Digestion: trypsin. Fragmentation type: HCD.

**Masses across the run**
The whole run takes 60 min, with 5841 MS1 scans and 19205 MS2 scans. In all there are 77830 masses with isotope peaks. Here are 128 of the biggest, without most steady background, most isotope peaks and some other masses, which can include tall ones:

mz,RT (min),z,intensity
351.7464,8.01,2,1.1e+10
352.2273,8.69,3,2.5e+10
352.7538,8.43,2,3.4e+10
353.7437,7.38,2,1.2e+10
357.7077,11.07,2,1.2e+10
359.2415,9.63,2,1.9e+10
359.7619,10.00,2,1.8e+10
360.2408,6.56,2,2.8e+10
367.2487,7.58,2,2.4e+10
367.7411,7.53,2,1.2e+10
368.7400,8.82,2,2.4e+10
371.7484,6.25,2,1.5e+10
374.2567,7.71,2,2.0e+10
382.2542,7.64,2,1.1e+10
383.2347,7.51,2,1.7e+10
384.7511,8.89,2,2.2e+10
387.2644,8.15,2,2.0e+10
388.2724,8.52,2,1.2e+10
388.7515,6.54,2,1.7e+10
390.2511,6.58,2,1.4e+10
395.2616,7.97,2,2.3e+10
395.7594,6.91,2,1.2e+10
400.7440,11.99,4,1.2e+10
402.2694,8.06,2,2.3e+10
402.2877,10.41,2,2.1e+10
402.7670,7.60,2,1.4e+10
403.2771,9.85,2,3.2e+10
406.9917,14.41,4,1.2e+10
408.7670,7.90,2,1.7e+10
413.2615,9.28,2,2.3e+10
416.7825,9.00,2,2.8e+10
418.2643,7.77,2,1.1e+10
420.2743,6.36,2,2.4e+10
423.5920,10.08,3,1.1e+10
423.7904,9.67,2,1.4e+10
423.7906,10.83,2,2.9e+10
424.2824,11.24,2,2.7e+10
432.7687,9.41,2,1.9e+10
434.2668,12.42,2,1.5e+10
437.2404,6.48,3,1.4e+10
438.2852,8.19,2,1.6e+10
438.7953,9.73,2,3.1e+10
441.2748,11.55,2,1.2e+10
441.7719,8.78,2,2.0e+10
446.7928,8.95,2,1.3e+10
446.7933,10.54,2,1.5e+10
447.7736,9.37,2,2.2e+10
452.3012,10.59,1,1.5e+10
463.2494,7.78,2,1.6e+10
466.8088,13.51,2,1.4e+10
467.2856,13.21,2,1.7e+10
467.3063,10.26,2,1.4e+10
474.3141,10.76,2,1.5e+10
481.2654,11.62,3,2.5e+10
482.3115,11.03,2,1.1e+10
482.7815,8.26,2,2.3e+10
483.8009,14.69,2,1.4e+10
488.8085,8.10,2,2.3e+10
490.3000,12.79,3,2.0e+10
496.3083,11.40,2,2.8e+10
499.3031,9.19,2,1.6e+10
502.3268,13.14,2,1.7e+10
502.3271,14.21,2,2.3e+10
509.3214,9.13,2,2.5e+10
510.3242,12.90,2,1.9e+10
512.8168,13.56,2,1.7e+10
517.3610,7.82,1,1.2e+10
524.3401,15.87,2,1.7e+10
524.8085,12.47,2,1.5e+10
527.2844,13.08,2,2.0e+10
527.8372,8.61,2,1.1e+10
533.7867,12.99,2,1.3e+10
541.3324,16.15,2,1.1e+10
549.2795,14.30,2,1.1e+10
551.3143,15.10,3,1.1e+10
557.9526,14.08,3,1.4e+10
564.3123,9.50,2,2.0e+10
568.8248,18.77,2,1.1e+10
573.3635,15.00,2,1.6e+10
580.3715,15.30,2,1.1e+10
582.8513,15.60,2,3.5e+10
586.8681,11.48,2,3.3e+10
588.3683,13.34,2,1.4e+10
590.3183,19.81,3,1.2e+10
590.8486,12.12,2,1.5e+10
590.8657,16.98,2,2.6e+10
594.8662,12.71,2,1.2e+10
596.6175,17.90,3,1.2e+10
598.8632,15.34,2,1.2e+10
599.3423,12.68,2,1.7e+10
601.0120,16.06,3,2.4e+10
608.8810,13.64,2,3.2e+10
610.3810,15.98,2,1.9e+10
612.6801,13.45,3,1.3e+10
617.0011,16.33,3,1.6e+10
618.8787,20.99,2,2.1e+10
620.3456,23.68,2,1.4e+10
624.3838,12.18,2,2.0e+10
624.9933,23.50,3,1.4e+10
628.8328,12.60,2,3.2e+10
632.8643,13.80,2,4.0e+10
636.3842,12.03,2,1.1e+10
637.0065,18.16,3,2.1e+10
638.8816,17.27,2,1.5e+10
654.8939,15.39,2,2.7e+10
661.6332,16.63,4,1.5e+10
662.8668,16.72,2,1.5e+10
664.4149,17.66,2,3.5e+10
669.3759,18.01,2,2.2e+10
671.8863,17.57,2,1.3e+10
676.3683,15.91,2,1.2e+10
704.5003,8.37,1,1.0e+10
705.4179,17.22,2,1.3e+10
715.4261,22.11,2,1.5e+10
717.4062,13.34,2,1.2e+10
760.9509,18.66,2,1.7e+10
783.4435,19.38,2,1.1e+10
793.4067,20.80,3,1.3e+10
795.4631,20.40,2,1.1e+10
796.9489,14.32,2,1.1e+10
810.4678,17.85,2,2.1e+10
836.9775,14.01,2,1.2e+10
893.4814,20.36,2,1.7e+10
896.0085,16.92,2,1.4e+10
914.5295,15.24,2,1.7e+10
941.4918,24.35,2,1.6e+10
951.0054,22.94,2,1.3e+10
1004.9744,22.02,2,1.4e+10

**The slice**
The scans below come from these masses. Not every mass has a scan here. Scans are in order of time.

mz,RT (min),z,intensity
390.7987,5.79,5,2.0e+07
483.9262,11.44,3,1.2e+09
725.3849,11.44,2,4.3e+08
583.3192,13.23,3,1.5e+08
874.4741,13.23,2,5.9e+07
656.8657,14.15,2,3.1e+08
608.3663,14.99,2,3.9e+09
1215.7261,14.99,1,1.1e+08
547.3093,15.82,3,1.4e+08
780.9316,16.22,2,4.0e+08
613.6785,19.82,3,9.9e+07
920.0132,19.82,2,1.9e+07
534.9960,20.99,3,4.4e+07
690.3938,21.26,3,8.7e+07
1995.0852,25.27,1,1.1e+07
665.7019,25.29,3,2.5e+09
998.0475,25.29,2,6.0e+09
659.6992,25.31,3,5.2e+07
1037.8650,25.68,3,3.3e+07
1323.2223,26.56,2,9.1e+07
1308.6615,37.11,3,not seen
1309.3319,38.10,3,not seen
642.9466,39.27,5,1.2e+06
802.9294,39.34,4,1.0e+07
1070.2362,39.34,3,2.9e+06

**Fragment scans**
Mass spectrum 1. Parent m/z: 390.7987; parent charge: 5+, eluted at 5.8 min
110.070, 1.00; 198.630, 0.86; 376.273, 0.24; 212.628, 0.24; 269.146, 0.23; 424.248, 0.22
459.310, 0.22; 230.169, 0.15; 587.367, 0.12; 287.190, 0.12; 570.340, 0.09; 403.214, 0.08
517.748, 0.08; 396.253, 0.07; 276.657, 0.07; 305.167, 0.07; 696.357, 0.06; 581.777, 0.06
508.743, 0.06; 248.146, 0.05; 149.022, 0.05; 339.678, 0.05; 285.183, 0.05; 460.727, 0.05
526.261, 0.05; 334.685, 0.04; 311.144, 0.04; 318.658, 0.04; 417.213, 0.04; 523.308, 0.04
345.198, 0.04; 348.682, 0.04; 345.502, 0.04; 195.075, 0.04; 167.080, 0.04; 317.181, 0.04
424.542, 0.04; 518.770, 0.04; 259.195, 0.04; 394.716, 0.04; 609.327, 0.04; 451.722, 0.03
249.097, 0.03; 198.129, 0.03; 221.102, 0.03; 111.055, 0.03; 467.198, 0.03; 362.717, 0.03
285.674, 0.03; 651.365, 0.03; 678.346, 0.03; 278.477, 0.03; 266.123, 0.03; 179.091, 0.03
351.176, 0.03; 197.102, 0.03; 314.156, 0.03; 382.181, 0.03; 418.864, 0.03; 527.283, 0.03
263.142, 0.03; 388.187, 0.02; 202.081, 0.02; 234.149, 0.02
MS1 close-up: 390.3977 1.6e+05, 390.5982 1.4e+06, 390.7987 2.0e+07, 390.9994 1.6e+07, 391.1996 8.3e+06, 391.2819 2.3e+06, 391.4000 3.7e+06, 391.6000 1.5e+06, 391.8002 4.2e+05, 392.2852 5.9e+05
Top candidate: [+229.1629]-GHAGGSHSNQHQM[+15.9949]K[+229.1629] [confident]
Ion assignments: 110.070: immonium H, 202.081: internal SN, 212.628: b2 2+, 230.169: whole tag, 248.146: b3 2+, 259.195: a1, 266.123: internal QH, 276.657: b4 2+, 278.477: b7 3+, 287.190: b1, 305.167: b5 2+, 339.678: b6-H2O 2+, 345.502: b9 3+, 348.682: b6 2+, 362.717: y4-CH4SO 2+, 376.273: y1, 388.187: b10 3+, 394.716: y4 2+, 396.253: a2, 417.213: b7 2+, 424.248: b2, 451.722: b8-H2O 2+, 459.310: y2-CH4SO, 460.727: b8 2+, 467.198: internal HSNQ, 508.743: b9-H2O 2+, 517.748: b9 2+, 523.308: y2, 581.777: b10 2+, 587.367: y3-CH4SO, 609.327: b5, 651.365: y3, 678.346: b6-H2O, 696.357: b6

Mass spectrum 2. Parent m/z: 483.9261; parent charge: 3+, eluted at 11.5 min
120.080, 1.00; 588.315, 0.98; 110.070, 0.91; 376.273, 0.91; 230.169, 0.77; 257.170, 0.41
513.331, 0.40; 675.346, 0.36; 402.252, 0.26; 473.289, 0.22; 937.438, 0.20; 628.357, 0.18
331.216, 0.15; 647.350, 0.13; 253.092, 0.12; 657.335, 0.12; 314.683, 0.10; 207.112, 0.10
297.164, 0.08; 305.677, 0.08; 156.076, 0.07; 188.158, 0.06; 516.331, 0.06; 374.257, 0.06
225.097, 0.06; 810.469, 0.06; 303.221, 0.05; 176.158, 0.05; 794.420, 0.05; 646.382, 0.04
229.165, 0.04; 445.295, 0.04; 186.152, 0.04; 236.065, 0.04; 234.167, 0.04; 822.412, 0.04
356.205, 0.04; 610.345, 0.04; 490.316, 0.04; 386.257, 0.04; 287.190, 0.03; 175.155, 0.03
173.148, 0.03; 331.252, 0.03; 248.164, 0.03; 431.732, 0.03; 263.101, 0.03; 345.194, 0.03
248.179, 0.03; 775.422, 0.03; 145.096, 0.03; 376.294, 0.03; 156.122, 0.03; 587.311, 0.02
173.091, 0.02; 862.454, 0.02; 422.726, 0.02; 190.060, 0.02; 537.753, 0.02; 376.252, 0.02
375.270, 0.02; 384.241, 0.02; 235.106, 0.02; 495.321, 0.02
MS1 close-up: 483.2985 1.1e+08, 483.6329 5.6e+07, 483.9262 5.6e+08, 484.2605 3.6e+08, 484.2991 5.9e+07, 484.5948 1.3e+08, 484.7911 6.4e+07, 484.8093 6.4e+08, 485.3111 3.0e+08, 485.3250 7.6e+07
Top candidate: [+229.1629]-TAADSFDHK[+229.1629] [confident]
Ion assignments: 110.070: immonium H, 120.080: immonium F, 207.112: internal SF-CO, 225.097: internal DH-CO, 230.169: whole tag, 235.106: internal SF, 253.092: internal DH, 257.170: y2 2+, 263.101: internal FD, 303.221: a1, 305.677: y3-H2O 2+, 314.683: y3 2+, 331.216: b1, 374.257: a2, 376.273: y1, 384.241: b2-H2O, 402.252: b2, 422.726: y5-H2O 2+, 431.732: y5 2+, 445.295: a3, 473.289: b3, 495.321: y2-H2O, 513.331: y2, 537.753: b8 2+, 588.315: b4, 610.345: y3-H2O, 628.357: y3, 647.350: a5, 657.335: b5-H2O, 675.346: b5, 775.422: y4, 794.420: a6, 822.412: b6, 862.454: y5, 937.438: b7

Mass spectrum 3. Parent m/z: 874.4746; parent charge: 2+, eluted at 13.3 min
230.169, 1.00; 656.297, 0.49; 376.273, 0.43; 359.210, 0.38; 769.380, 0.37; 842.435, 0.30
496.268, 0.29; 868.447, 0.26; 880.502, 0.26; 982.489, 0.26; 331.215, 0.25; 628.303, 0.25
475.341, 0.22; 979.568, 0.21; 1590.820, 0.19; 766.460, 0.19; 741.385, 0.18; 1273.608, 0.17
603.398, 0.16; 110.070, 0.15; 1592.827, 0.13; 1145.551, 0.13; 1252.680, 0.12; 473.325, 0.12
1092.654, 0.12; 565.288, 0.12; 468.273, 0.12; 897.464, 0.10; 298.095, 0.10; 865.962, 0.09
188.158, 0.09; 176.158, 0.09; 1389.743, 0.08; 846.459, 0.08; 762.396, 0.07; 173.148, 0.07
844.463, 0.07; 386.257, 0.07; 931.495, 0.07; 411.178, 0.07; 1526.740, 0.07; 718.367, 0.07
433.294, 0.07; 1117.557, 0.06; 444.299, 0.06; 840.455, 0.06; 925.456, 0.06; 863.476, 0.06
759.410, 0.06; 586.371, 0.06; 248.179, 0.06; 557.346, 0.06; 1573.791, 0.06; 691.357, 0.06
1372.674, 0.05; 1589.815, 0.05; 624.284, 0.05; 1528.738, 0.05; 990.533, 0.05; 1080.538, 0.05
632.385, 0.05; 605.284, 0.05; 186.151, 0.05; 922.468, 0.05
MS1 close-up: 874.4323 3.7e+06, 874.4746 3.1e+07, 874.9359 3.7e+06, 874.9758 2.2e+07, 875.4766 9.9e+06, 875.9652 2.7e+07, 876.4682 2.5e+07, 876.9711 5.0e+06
Top candidate: [+229.1629]-EHC[+57.0215]IVNYQVK[+229.1629] [confident]
Ion assignments: 110.070: immonium H, 230.169: whole tag, 298.095: internal HC[+57.0215], 331.215: a1, 359.210: b1, 376.273: y1, 411.178: internal HC[+57.0215]I, 468.273: a2, 475.341: y2, 496.268: b2, 586.371: y3-NH3, 603.398: y3, 628.303: a3, 656.297: b3, 741.385: a4, 766.460: y4, 769.380: b4, 840.455: a5, 863.476: y5-NH3, 865.962: precursor-NH3 2+, 868.447: b5, 880.502: y5, 979.568: y6, 982.489: b6, 1092.654: y7, 1117.557: a7, 1145.551: b7, 1252.680: y8, 1273.608: b8, 1372.674: b9, 1389.743: y9

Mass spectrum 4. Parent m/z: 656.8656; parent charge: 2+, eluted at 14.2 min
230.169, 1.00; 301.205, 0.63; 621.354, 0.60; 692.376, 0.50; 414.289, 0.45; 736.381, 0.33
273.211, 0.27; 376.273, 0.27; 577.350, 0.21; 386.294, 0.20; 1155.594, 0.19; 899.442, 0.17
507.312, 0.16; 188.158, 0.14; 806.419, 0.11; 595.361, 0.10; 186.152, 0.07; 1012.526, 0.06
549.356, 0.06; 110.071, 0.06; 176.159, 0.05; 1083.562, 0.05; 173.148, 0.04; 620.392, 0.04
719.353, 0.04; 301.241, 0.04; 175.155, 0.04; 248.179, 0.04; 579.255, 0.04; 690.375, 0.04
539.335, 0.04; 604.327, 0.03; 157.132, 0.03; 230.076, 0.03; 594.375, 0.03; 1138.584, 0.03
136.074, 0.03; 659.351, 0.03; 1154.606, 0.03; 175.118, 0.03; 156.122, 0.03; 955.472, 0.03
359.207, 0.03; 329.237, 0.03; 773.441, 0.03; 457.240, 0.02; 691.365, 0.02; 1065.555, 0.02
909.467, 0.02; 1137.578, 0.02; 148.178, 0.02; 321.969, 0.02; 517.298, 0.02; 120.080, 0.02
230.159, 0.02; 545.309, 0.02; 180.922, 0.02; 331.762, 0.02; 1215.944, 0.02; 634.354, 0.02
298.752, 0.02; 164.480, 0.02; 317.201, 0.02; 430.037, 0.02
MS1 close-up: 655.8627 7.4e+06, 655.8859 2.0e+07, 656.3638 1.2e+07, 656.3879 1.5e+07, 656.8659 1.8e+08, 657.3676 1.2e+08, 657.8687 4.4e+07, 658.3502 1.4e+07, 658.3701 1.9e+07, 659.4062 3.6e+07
Top candidate: [+229.1629]-TFVDNMK[+229.1629] [leaning]
Ion assignments: 120.080: immonium F, 230.169: whole tag, 376.273: y1, 507.312: y2, 549.356: a3, 577.350: b3, 604.327: y3-NH3, 621.354: y3, 692.376: b4, 719.353: y4-NH3, 736.381: y4, 806.419: b5

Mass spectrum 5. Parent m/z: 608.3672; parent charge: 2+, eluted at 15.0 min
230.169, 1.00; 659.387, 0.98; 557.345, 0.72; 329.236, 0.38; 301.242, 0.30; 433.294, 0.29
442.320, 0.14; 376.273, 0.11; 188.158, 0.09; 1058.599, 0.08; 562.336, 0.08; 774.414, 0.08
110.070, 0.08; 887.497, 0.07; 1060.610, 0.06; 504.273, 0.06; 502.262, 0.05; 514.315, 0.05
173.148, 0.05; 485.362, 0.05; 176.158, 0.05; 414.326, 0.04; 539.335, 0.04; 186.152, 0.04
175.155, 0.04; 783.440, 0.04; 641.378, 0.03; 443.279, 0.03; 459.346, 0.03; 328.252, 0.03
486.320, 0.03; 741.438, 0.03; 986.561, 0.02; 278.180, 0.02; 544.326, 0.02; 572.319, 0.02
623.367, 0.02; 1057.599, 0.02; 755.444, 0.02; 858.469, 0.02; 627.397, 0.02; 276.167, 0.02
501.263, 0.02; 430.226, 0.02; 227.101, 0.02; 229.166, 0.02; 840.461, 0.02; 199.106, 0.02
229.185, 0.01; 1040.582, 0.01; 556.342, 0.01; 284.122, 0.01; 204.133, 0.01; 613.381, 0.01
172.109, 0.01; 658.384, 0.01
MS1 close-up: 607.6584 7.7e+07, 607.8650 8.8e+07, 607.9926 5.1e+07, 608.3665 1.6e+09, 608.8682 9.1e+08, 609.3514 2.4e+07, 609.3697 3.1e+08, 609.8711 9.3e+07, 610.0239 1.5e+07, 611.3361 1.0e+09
Top candidate: [+229.1629]-VLDPEGK[+229.1629] [confident]
Ion assignments: 199.106: internal PE-CO, 227.101: internal PE, 230.169: whole tag, 284.122: internal PEG, 301.242: a1, 329.236: b1, 376.273: y1, 414.326: a2, 433.294: y2, 442.320: b2, 539.335: b3-H2O, 544.326: y3-H2O, 557.345: b3, 562.336: y3, 641.378: y4-H2O, 659.387: y4, 755.444: a5, 774.414: y5, 783.440: b5, 840.461: b6, 887.497: y6

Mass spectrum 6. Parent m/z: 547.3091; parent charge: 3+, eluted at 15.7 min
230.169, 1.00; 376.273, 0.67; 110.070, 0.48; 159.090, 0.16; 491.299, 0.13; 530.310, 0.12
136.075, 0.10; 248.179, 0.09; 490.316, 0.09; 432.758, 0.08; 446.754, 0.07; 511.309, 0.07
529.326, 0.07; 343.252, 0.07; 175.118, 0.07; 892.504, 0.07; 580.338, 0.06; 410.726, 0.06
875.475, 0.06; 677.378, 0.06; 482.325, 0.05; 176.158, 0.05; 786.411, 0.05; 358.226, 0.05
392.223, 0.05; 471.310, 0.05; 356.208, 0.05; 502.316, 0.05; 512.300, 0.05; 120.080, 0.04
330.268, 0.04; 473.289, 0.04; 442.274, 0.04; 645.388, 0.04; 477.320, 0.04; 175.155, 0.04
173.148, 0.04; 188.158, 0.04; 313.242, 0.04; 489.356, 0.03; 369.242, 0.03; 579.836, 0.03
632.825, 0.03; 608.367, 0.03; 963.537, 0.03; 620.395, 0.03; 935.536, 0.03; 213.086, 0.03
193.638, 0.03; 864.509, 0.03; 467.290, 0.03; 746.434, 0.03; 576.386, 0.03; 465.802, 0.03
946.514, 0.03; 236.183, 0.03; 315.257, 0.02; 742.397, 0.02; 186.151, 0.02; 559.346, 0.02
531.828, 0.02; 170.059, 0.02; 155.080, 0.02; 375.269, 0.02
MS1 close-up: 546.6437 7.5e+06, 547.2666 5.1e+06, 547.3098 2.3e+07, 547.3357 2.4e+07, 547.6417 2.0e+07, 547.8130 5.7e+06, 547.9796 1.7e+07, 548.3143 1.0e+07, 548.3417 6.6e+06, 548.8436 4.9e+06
Top candidate: [+229.1629]-RLYTEAWDK[+229.1629] [confident]
Ion assignments: 136.075: immonium Y, 159.090: immonium W, 193.638: b1 2+, 230.169: whole tag, 376.273: y1, 446.754: b5 2+, 473.289: y2-H2O, 482.325: b2-NH3, 491.299: y2, 632.825: b8 2+, 645.388: b3-NH3, 677.378: y3, 746.434: b4-NH3, 864.509: a5, 875.475: b5-NH3, 892.504: b5, 946.514: b6-NH3, 963.537: b6

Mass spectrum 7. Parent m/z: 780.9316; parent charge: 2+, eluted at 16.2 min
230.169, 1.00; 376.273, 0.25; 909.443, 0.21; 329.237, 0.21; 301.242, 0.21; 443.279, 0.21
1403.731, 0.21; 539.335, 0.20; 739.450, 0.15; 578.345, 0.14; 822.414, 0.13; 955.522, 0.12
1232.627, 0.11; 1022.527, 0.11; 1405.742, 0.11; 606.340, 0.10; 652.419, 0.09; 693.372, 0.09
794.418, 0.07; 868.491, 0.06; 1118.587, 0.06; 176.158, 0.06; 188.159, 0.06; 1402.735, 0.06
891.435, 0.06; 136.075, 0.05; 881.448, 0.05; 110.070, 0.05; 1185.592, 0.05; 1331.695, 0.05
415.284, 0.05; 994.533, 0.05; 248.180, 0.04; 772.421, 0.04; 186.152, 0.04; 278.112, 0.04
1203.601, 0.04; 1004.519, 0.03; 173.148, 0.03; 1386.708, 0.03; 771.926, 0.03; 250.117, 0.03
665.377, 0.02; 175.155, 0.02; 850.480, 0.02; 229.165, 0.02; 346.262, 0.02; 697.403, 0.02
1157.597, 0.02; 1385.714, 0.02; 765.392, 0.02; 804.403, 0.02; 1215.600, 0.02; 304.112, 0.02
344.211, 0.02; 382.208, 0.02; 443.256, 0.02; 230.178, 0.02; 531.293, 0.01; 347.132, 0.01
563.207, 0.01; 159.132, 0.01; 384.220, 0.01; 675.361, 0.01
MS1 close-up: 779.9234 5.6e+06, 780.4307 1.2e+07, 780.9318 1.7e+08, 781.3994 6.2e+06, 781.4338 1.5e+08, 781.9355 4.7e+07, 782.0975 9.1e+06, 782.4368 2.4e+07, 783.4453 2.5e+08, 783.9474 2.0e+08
Top candidate: [+229.1629]-VNYSESLYK[+229.1629] [confident]
Ion assignments: 136.075: immonium Y, 230.169: whole tag, 250.117: internal NY-CO, 278.112: internal NY, 301.242: a1, 304.112: internal SES, 329.237: b1, 376.273: y1, 415.284: a2, 443.279: b2, 539.335: y2, 578.345: a3, 606.340: b3, 652.419: y3, 665.377: a4, 675.361: b4-H2O, 693.372: b4, 739.450: y4, 771.926: precursor-H2O 2+, 772.421: precursor-NH3 2+, 794.418: a5, 804.403: b5-H2O, 822.414: b5, 850.480: y5-H2O, 868.491: y5, 881.448: a6, 891.435: b6-H2O, 909.443: b6, 955.522: y6, 994.533: a7, 1004.519: b7-H2O, 1022.527: b7, 1118.587: y7, 1157.597: a8, 1185.592: b8, 1215.600: y8-NH3, 1232.627: y8

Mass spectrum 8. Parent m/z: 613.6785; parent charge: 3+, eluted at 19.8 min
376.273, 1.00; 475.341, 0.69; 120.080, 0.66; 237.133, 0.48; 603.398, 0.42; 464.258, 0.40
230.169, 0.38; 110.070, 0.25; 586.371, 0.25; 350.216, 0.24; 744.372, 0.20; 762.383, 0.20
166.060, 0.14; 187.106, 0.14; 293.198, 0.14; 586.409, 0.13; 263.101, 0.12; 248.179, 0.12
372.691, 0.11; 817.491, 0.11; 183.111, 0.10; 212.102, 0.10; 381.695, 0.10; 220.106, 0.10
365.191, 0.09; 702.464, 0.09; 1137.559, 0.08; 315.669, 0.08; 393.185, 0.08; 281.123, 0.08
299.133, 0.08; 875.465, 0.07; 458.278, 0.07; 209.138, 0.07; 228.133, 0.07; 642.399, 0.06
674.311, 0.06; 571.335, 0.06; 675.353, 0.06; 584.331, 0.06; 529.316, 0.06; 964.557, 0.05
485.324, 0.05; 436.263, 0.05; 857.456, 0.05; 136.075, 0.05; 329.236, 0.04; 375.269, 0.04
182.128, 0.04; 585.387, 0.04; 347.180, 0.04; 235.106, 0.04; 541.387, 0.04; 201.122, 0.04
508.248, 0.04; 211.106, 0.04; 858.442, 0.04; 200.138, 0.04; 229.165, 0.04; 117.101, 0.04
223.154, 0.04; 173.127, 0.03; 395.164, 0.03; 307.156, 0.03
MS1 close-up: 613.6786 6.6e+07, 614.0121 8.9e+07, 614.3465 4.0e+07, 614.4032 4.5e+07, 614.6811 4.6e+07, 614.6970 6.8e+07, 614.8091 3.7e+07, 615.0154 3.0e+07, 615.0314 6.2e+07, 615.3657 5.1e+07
Top candidate: VHINPNSLFDVQVK[+229.1629] [confident]
Ion assignments: 110.070: immonium H, 120.080: immonium F, 173.127: internal SL-CO, 183.111: internal SL-H2O, 200.138: internal IN-CO, 201.122: internal SL, 209.138: a2, 212.102: internal NP, 228.133: internal IN, 230.169: whole tag, 235.106: internal FD-CO, 237.133: b2, 263.101: internal FD, 281.123: internal PNS-H2O, 299.133: internal PNS, 350.216: b3, 365.191: internal HIN, 372.691: b7-H2O 2+, 376.273: y1, 381.695: b7 2+, 436.263: a4, 464.258: b4, 475.341: y2, 585.387: y3-H2O, 586.371: y3-NH3, 603.398: y3, 674.311: internal PNSLFD, 675.353: b6, 702.464: y4, 744.372: b7-H2O, 762.383: b7, 817.491: y5, 857.456: b8-H2O, 858.442: b8-NH3, 875.465: b8, 964.557: y6, 1137.559: b10

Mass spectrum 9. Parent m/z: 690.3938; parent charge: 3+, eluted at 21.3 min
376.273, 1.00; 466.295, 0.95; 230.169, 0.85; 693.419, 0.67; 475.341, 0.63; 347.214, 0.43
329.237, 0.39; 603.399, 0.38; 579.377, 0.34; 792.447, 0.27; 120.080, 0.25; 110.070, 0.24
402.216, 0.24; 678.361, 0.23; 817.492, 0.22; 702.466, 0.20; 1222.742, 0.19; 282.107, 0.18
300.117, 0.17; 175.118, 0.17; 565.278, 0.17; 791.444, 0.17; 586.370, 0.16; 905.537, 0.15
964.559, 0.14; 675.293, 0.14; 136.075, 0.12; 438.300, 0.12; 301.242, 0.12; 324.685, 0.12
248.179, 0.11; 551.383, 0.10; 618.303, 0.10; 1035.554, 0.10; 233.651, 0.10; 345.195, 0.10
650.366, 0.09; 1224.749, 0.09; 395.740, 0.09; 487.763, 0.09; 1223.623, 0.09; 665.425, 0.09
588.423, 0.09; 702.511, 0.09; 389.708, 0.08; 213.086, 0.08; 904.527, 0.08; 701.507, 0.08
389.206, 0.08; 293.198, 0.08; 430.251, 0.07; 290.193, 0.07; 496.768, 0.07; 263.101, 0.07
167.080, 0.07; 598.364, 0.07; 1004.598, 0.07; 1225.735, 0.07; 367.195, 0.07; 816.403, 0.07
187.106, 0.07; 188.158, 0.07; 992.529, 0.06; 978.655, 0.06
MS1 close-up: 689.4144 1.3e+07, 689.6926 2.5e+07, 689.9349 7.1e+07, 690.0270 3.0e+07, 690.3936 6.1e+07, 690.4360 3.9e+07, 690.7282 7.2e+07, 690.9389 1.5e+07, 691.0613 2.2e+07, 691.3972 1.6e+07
Relative to scan 8, this peptide measures about 230.15 Da heavier. Shared peaks include that scan's y1, y2, y3, y4, y5 and y6. Moved by the same mass, divided by the ion's charge: scan 8's b7 to 992.529, b7 2+ to 496.768.
Top candidate: [+229.1629]-VHINPN[+0.9840]SLFDVQVK[+229.1629] [fairly confident]
Ion assignments: 110.070: immonium H, 120.080: immonium F, 213.086: internal PN[+0.9840], 230.169: whole tag, 233.651: b2 2+, 263.101: internal FD, 282.107: internal PN[+0.9840]S-H2O, 290.193: b3 2+, 300.117: internal PN[+0.9840]S, 301.242: a1, 329.237: b1, 347.214: b4 2+, 376.273: y1, 395.740: b5 2+, 438.300: a2, 466.295: b2, 475.341: y2, 487.763: b7-H2O 2+, 496.768: b7 2+, 551.383: a3, 579.377: b3, 586.370: y3-NH3, 603.399: y3, 665.425: a4, 675.293: internal PN[+0.9840]SLFD, 693.419: b4, 702.466: y4, 817.492: y5, 964.559: y6, 992.529: b7

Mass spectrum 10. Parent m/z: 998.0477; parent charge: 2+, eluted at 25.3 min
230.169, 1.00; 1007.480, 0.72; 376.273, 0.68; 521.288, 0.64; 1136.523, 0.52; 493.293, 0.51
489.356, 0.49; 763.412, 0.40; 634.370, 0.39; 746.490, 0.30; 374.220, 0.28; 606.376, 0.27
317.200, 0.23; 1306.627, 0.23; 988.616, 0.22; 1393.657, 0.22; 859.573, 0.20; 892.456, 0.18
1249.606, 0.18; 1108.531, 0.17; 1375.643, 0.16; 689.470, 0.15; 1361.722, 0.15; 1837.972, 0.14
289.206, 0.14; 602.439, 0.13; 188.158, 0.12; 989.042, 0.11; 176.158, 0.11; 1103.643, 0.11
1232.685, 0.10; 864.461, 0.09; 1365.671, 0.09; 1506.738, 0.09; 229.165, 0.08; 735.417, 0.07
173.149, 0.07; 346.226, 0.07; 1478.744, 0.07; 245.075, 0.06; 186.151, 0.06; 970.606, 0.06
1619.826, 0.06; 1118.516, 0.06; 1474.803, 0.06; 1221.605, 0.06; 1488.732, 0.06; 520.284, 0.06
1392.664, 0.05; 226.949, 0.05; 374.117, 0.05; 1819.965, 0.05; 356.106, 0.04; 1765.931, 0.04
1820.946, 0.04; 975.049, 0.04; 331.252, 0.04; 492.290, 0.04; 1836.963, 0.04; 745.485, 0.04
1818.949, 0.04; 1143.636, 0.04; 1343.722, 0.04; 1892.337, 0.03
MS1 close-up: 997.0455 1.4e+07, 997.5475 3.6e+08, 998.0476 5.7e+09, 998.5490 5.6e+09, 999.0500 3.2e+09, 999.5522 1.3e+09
Top candidate: [+229.1629]-SGFIEEDELGSILK[+229.1629] [confident]
Ion assignments: 230.169: whole tag, 245.075: internal ED, 289.206: a1, 317.200: b1, 346.226: a2, 356.106: internal EED-H2O, 374.117: internal EED, 374.220: b2, 376.273: y1, 489.356: y2, 493.293: a3, 521.288: b3, 602.439: y3, 606.376: a4, 634.370: b4, 689.470: y4, 735.417: a5, 746.490: y5, 763.412: b5, 859.573: y6, 864.461: a6, 892.456: b6, 970.606: y7-H2O, 988.616: y7, 989.042: precursor-H2O 2+, 1007.480: b7, 1103.643: y8, 1108.531: a8, 1118.516: b8-H2O, 1136.523: b8, 1221.605: a9, 1232.685: y9, 1249.606: b9, 1306.627: b10, 1343.722: y10-H2O, 1361.722: y10, 1365.671: a11, 1375.643: b11-H2O, 1393.657: b11, 1474.803: y11, 1478.744: a12, 1488.732: b12-H2O, 1506.738: b12, 1619.826: b13

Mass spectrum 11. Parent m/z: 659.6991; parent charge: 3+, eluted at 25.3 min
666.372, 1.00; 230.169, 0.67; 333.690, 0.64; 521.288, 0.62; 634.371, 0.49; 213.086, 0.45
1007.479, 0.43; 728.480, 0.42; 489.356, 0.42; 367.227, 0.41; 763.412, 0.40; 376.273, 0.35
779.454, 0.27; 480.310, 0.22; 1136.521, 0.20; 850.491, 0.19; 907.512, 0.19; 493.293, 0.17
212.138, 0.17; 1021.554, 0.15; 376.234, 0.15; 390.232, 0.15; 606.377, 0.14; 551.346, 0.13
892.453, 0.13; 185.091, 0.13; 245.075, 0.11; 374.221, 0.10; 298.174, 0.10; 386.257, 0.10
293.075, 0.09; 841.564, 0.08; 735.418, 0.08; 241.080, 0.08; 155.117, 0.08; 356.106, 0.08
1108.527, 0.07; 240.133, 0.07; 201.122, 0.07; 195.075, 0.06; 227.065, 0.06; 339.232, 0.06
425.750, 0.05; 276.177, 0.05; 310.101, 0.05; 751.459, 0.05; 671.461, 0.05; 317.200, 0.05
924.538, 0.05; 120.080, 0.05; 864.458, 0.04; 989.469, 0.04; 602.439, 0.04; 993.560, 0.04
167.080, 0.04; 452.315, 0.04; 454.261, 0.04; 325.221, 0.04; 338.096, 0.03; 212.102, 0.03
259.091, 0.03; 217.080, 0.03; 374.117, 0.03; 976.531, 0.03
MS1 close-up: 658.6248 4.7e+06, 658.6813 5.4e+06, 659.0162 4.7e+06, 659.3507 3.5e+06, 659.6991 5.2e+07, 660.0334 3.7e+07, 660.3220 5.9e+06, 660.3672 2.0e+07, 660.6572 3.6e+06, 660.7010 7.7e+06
Compared with scan 10, this peptide measures about 18.01 Da lighter. The peaks in common include that scan's b4, b5, b6, b7, b8, y1, y2 and y3. Shifted by that mass: scan 10's y4 to 671.461, y5 to 728.480, y6 to 841.564.
Top candidate: [+229.1629]-SGFIEEDELGS[-18.0106]ILK[+229.1629] [fairly confident]
Ion assignments: 120.080: immonium F, 230.169: whole tag, 240.133: internal LGS[-18.0106], 317.200: b1, 356.106: internal EED-H2O, 374.117: internal EED, 374.221: b2, 376.273: y1, 489.356: y2, 493.293: a3, 521.288: b3, 602.439: y3, 606.377: a4, 634.371: b4, 671.461: y4, 728.480: y5, 735.418: a5, 763.412: b5, 841.564: y6, 864.458: a6, 892.453: b6, 989.469: b7-H2O, 1007.479: b7, 1108.527: a8, 1136.521: b8

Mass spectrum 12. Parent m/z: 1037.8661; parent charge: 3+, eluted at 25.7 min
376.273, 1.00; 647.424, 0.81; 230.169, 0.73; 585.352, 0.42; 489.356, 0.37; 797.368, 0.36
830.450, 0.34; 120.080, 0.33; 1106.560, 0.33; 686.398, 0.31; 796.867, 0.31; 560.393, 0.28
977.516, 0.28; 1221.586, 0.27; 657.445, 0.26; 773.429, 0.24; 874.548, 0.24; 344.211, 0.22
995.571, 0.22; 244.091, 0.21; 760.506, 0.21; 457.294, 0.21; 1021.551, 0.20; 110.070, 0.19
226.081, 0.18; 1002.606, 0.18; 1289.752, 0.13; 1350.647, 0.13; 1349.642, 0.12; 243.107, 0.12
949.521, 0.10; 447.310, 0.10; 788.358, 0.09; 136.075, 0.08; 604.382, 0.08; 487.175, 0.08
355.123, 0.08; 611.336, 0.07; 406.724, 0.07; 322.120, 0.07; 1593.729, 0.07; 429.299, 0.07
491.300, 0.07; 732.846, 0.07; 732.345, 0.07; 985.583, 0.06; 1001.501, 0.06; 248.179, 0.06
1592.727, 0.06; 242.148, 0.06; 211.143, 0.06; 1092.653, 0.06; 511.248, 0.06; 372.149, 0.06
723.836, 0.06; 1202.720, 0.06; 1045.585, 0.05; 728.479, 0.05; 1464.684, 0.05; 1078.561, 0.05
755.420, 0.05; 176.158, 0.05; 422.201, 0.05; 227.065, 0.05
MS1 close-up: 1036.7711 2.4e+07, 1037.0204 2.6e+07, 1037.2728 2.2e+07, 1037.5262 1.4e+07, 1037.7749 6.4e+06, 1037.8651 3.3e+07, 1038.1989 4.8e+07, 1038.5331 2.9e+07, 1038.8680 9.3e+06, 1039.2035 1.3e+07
Top candidate: [+229.1629]-NIQTSGFEDQNEMVSSLQNISALK[+229.1629] [confident]
Ion assignments: 120.080: immonium F, 230.169: whole tag, 242.148: internal IQ, 243.107: internal QN, 244.091: internal DQ, 344.211: b1, 372.149: internal QNE, 376.273: y1, 429.299: a2, 457.294: b2, 487.175: internal EDQN, 489.356: y2, 560.393: y3, 585.352: b3, 647.424: y4, 686.398: b4, 755.420: b5-H2O, 760.506: y5, 773.429: b5, 830.450: b6, 874.548: y6, 949.521: a7, 977.516: b7, 985.583: y7-NH3, 1002.606: y7, 1078.561: a8, 1106.560: b8, 1202.720: y9, 1221.586: b9, 1289.752: y10, 1349.642: b10, 1350.647: b10 M+1, 1592.727: b12, 1593.729: b12 M+1

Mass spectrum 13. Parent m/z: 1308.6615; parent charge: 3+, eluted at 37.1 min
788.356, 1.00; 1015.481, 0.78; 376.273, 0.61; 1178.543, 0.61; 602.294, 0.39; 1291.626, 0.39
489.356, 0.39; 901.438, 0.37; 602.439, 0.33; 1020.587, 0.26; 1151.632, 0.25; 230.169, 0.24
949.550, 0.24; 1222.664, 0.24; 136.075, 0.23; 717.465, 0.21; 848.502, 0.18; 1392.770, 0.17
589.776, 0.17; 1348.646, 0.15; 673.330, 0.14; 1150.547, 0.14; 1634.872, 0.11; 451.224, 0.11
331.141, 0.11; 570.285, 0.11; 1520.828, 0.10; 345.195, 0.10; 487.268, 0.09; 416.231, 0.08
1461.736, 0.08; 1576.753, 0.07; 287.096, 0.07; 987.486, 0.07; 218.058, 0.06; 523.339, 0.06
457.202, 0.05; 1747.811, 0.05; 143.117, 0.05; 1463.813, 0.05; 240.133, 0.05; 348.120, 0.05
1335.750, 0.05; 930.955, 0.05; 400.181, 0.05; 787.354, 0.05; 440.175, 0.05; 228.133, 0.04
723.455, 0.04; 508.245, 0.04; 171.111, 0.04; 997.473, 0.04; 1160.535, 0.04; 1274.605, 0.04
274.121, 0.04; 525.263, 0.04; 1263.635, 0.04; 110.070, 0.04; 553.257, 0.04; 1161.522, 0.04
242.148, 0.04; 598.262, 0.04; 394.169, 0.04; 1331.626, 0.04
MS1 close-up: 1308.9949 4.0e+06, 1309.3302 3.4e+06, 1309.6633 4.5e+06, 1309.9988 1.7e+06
Top candidate: [+229.1629]-DAADADINYIGLDGNIGC[+57.0215]LVNGAGLAMATMDIIK[+229.1629] [confident]
Ion assignments: 136.075: immonium Y, 143.117: internal IG-CO, 171.111: internal IG, 218.058: internal GC[+57.0215], 228.133: internal IN, 230.169: whole tag, 242.148: internal AGL, 274.121: internal C[+57.0215]L, 287.096: internal DGN, 331.141: internal IGC[+57.0215], 345.195: b1, 348.120: internal TMD, 376.273: y1, 400.181: internal LDGN, 416.231: b2, 487.268: b3, 489.356: y2, 602.294: b4, 602.439: y3, 673.330: b5, 717.465: y4, 788.356: b6, 848.502: y5, 901.438: b7, 949.550: y6, 987.486: a8, 997.473: b8-H2O, 1015.481: b8, 1020.587: y7, 1150.547: a9, 1151.632: y8, 1160.535: b9-H2O, 1161.522: b9-NH3, 1178.543: b9, 1222.664: y9, 1263.635: a10, 1274.605: b10-NH3, 1291.626: b10, 1331.626: b11-NH3, 1335.750: y10, 1348.646: b11, 1392.770: y11, 1461.736: b12, 1463.813: y12, 1520.828: y13, 1576.753: b13, 1634.872: y14, 1747.811: b15

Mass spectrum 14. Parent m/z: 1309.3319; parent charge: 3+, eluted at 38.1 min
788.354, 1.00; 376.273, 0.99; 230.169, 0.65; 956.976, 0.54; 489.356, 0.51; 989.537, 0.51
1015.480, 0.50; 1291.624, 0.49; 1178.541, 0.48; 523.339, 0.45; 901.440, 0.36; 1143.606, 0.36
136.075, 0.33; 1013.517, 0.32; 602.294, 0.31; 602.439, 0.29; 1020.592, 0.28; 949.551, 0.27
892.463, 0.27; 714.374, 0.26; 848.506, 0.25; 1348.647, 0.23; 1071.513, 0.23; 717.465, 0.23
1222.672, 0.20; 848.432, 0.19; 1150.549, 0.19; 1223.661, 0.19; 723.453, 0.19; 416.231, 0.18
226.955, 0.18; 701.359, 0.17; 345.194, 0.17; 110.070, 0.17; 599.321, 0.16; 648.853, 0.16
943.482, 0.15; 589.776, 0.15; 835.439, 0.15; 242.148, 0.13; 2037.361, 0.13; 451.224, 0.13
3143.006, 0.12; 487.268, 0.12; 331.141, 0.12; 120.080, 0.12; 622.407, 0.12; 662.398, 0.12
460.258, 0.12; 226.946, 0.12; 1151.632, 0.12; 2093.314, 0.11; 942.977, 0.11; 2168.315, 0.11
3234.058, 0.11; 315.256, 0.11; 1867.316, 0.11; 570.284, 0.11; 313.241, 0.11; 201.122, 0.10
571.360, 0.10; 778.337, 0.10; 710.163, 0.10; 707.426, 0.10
Top candidate: [+229.1629]-DAADADINYIGLDGNIGC[+57.0215]LVNGAGLAMATMDIIK[+229.1629] at M+2 [fairly confident]
Ion assignments: 136.075: immonium Y, 230.169: whole tag, 242.148: internal AGL, 331.141: internal IGC[+57.0215], 345.194: b1, 376.273: y1, 416.231: b2, 487.268: b3, 489.356: y2, 602.294: b4, 602.439: y3, 717.465: y4, 788.354: b6, 848.506: y5, 901.440: b7, 949.551: y6, 1015.480: b8, 1020.592: y7, 1150.549: a9, 1151.632: y8, 1178.541: b9, 1222.672: y9, 1291.624: b10, 1348.647: b11

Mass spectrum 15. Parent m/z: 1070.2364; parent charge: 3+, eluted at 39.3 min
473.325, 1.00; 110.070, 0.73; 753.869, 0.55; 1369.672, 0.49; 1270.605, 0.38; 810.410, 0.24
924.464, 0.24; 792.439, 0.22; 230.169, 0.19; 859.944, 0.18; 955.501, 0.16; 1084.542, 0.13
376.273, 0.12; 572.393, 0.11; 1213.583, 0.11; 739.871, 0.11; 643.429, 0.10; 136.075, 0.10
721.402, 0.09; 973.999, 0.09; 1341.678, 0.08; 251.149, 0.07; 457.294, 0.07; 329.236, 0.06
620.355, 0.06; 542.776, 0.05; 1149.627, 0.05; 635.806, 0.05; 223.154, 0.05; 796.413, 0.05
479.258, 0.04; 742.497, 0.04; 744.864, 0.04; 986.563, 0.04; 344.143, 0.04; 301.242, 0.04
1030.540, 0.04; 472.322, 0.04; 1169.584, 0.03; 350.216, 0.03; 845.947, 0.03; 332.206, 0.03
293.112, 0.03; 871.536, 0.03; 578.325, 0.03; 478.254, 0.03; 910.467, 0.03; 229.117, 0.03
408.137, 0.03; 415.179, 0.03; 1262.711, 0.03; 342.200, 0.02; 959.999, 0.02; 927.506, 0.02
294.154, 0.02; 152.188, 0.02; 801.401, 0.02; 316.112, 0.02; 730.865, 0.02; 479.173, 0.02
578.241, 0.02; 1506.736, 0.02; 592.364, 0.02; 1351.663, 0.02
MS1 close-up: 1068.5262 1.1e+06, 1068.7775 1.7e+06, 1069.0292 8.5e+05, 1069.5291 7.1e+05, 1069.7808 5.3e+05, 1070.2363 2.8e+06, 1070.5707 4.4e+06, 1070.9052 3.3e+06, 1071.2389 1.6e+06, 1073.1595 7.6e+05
Top candidate: [+229.1629]-VQYTAYEEGVHLVEVLYDEVAVPK[+229.1629] [confident]
Ion assignments: 110.070: immonium H, 136.075: immonium Y, 223.154: internal HL-CO, 229.117: internal VE, 230.169: whole tag, 251.149: internal HL, 293.112: internal YE, 294.154: internal GVH, 301.242: a1, 316.112: internal EEG, 329.236: b1, 342.200: internal LVE, 344.143: internal DEV, 350.216: internal VHL, 376.273: y1, 408.137: internal YDE, 415.179: internal EEGV, 457.294: b2, 473.325: y2, 479.173: internal YEEG, 479.258: internal HLVE, 572.393: y3, 592.364: a3, 620.355: b3, 643.429: y4, 721.402: b4, 742.497: y5, 744.864: b11-H2O 2+, 753.869: b11 2+, 792.439: b5, 801.401: b12-H2O 2+, 810.410: b12 2+, 859.944: b13 2+, 871.536: y6, 924.464: b14 2+, 927.506: a6, 955.501: b6, 973.999: b15 2+, 986.563: y7, 1030.540: b16 2+, 1084.542: b7, 1149.627: y8, 1169.584: b18 2+, 1213.583: b8, 1262.711: y9, 1270.605: b9, 1341.678: a10, 1351.663: b10-H2O, 1369.672: b10, 1506.736: b11

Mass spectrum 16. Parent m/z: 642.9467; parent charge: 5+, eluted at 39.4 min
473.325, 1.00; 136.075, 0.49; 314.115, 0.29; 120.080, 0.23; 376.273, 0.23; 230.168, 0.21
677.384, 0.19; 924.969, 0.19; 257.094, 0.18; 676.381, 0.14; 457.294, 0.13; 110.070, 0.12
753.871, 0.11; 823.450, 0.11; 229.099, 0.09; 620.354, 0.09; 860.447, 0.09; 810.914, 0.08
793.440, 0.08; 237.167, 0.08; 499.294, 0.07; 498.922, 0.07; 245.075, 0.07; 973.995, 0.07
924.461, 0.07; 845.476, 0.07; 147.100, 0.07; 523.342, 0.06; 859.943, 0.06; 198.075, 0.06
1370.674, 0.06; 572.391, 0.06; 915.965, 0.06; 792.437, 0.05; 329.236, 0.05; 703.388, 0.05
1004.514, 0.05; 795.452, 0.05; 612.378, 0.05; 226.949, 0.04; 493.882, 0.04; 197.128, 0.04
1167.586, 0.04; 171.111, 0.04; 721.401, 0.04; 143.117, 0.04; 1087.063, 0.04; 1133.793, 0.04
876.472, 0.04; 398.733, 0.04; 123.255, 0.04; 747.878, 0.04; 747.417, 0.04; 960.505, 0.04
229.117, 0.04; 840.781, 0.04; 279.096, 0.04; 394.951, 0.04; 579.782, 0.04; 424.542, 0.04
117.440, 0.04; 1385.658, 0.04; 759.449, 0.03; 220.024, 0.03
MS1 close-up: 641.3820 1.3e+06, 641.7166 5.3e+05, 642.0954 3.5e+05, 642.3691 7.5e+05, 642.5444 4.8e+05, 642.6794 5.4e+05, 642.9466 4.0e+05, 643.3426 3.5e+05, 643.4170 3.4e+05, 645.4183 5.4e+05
Top candidate: [+229.1629]-VQYTAYEEGVHLVEVLYDEVAVPK[+229.1629] at M+2 [confident]
Ion assignments: 110.070: immonium H, 136.075: immonium Y, 143.117: internal VA-CO, 171.111: internal VA, 197.128: internal VP, 229.117: internal VE, 230.168: whole tag, 237.167: y2 2+, 245.075: internal DE, 279.096: internal YD, 329.236: b1, 376.273: y1, 457.294: b2, 473.325: y2, 572.391: y3, 620.354: b3, 703.388: b4-H2O, 721.401: b4, 753.871: b11 2+, 792.437: b5, 793.440: b5 M+1, 795.452: y12 2+, 859.943: b13 2+, 860.447: b13 2+ M+1, 924.461: b14 2+, 924.969: b14 2+ M+1, 973.995: b15 2+

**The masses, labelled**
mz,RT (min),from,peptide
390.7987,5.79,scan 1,[+229.1629]-GHAGGSHSNQHQM[+15.9949]K[+229.1629]
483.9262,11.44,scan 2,[+229.1629]-TAADSFDHK[+229.1629]
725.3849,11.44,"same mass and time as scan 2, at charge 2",[+229.1629]-TAADSFDHK[+229.1629]
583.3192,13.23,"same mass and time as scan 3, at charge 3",[+229.1629]-EHC[+57.0215]IVNYQVK[+229.1629]
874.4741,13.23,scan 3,[+229.1629]-EHC[+57.0215]IVNYQVK[+229.1629]
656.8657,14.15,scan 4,[+229.1629]-TFVDNMK[+229.1629] (uncertain)
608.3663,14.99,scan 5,[+229.1629]-VLDPEGK[+229.1629]
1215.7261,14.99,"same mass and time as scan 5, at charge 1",[+229.1629]-VLDPEGK[+229.1629]
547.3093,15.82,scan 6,[+229.1629]-RLYTEAWDK[+229.1629]
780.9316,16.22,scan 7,[+229.1629]-VNYSESLYK[+229.1629]
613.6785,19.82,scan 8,VHINPNSLFDVQVK[+229.1629]
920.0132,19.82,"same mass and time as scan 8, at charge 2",VHINPNSLFDVQVK[+229.1629]
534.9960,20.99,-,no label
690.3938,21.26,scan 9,[+229.1629]-VHINPN[+0.9840]SLFDVQVK[+229.1629]
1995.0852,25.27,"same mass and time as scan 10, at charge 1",[+229.1629]-SGFIEEDELGSILK[+229.1629]
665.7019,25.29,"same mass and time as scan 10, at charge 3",[+229.1629]-SGFIEEDELGSILK[+229.1629]
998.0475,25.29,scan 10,[+229.1629]-SGFIEEDELGSILK[+229.1629]
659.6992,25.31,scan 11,[+229.1629]-SGFIEEDELGS[-18.0106]ILK[+229.1629]
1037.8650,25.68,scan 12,[+229.1629]-NIQTSGFEDQNEMVSSLQNISALK[+229.1629]
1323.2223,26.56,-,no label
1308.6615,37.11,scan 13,[+229.1629]-DAADADINYIGLDGNIGC[+57.0215]LVNGAGLAMATMDIIK[+229.1629]
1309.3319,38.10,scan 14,[+229.1629]-DAADADINYIGLDGNIGC[+57.0215]LVNGAGLAMATMDIIK[+229.1629] at M+2
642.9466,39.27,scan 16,[+229.1629]-VQYTAYEEGVHLVEVLYDEVAVPK[+229.1629] at M+2
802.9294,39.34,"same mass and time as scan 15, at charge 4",[+229.1629]-VQYTAYEEGVHLVEVLYDEVAVPK[+229.1629]
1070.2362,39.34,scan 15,[+229.1629]-VQYTAYEEGVHLVEVLYDEVAVPK[+229.1629]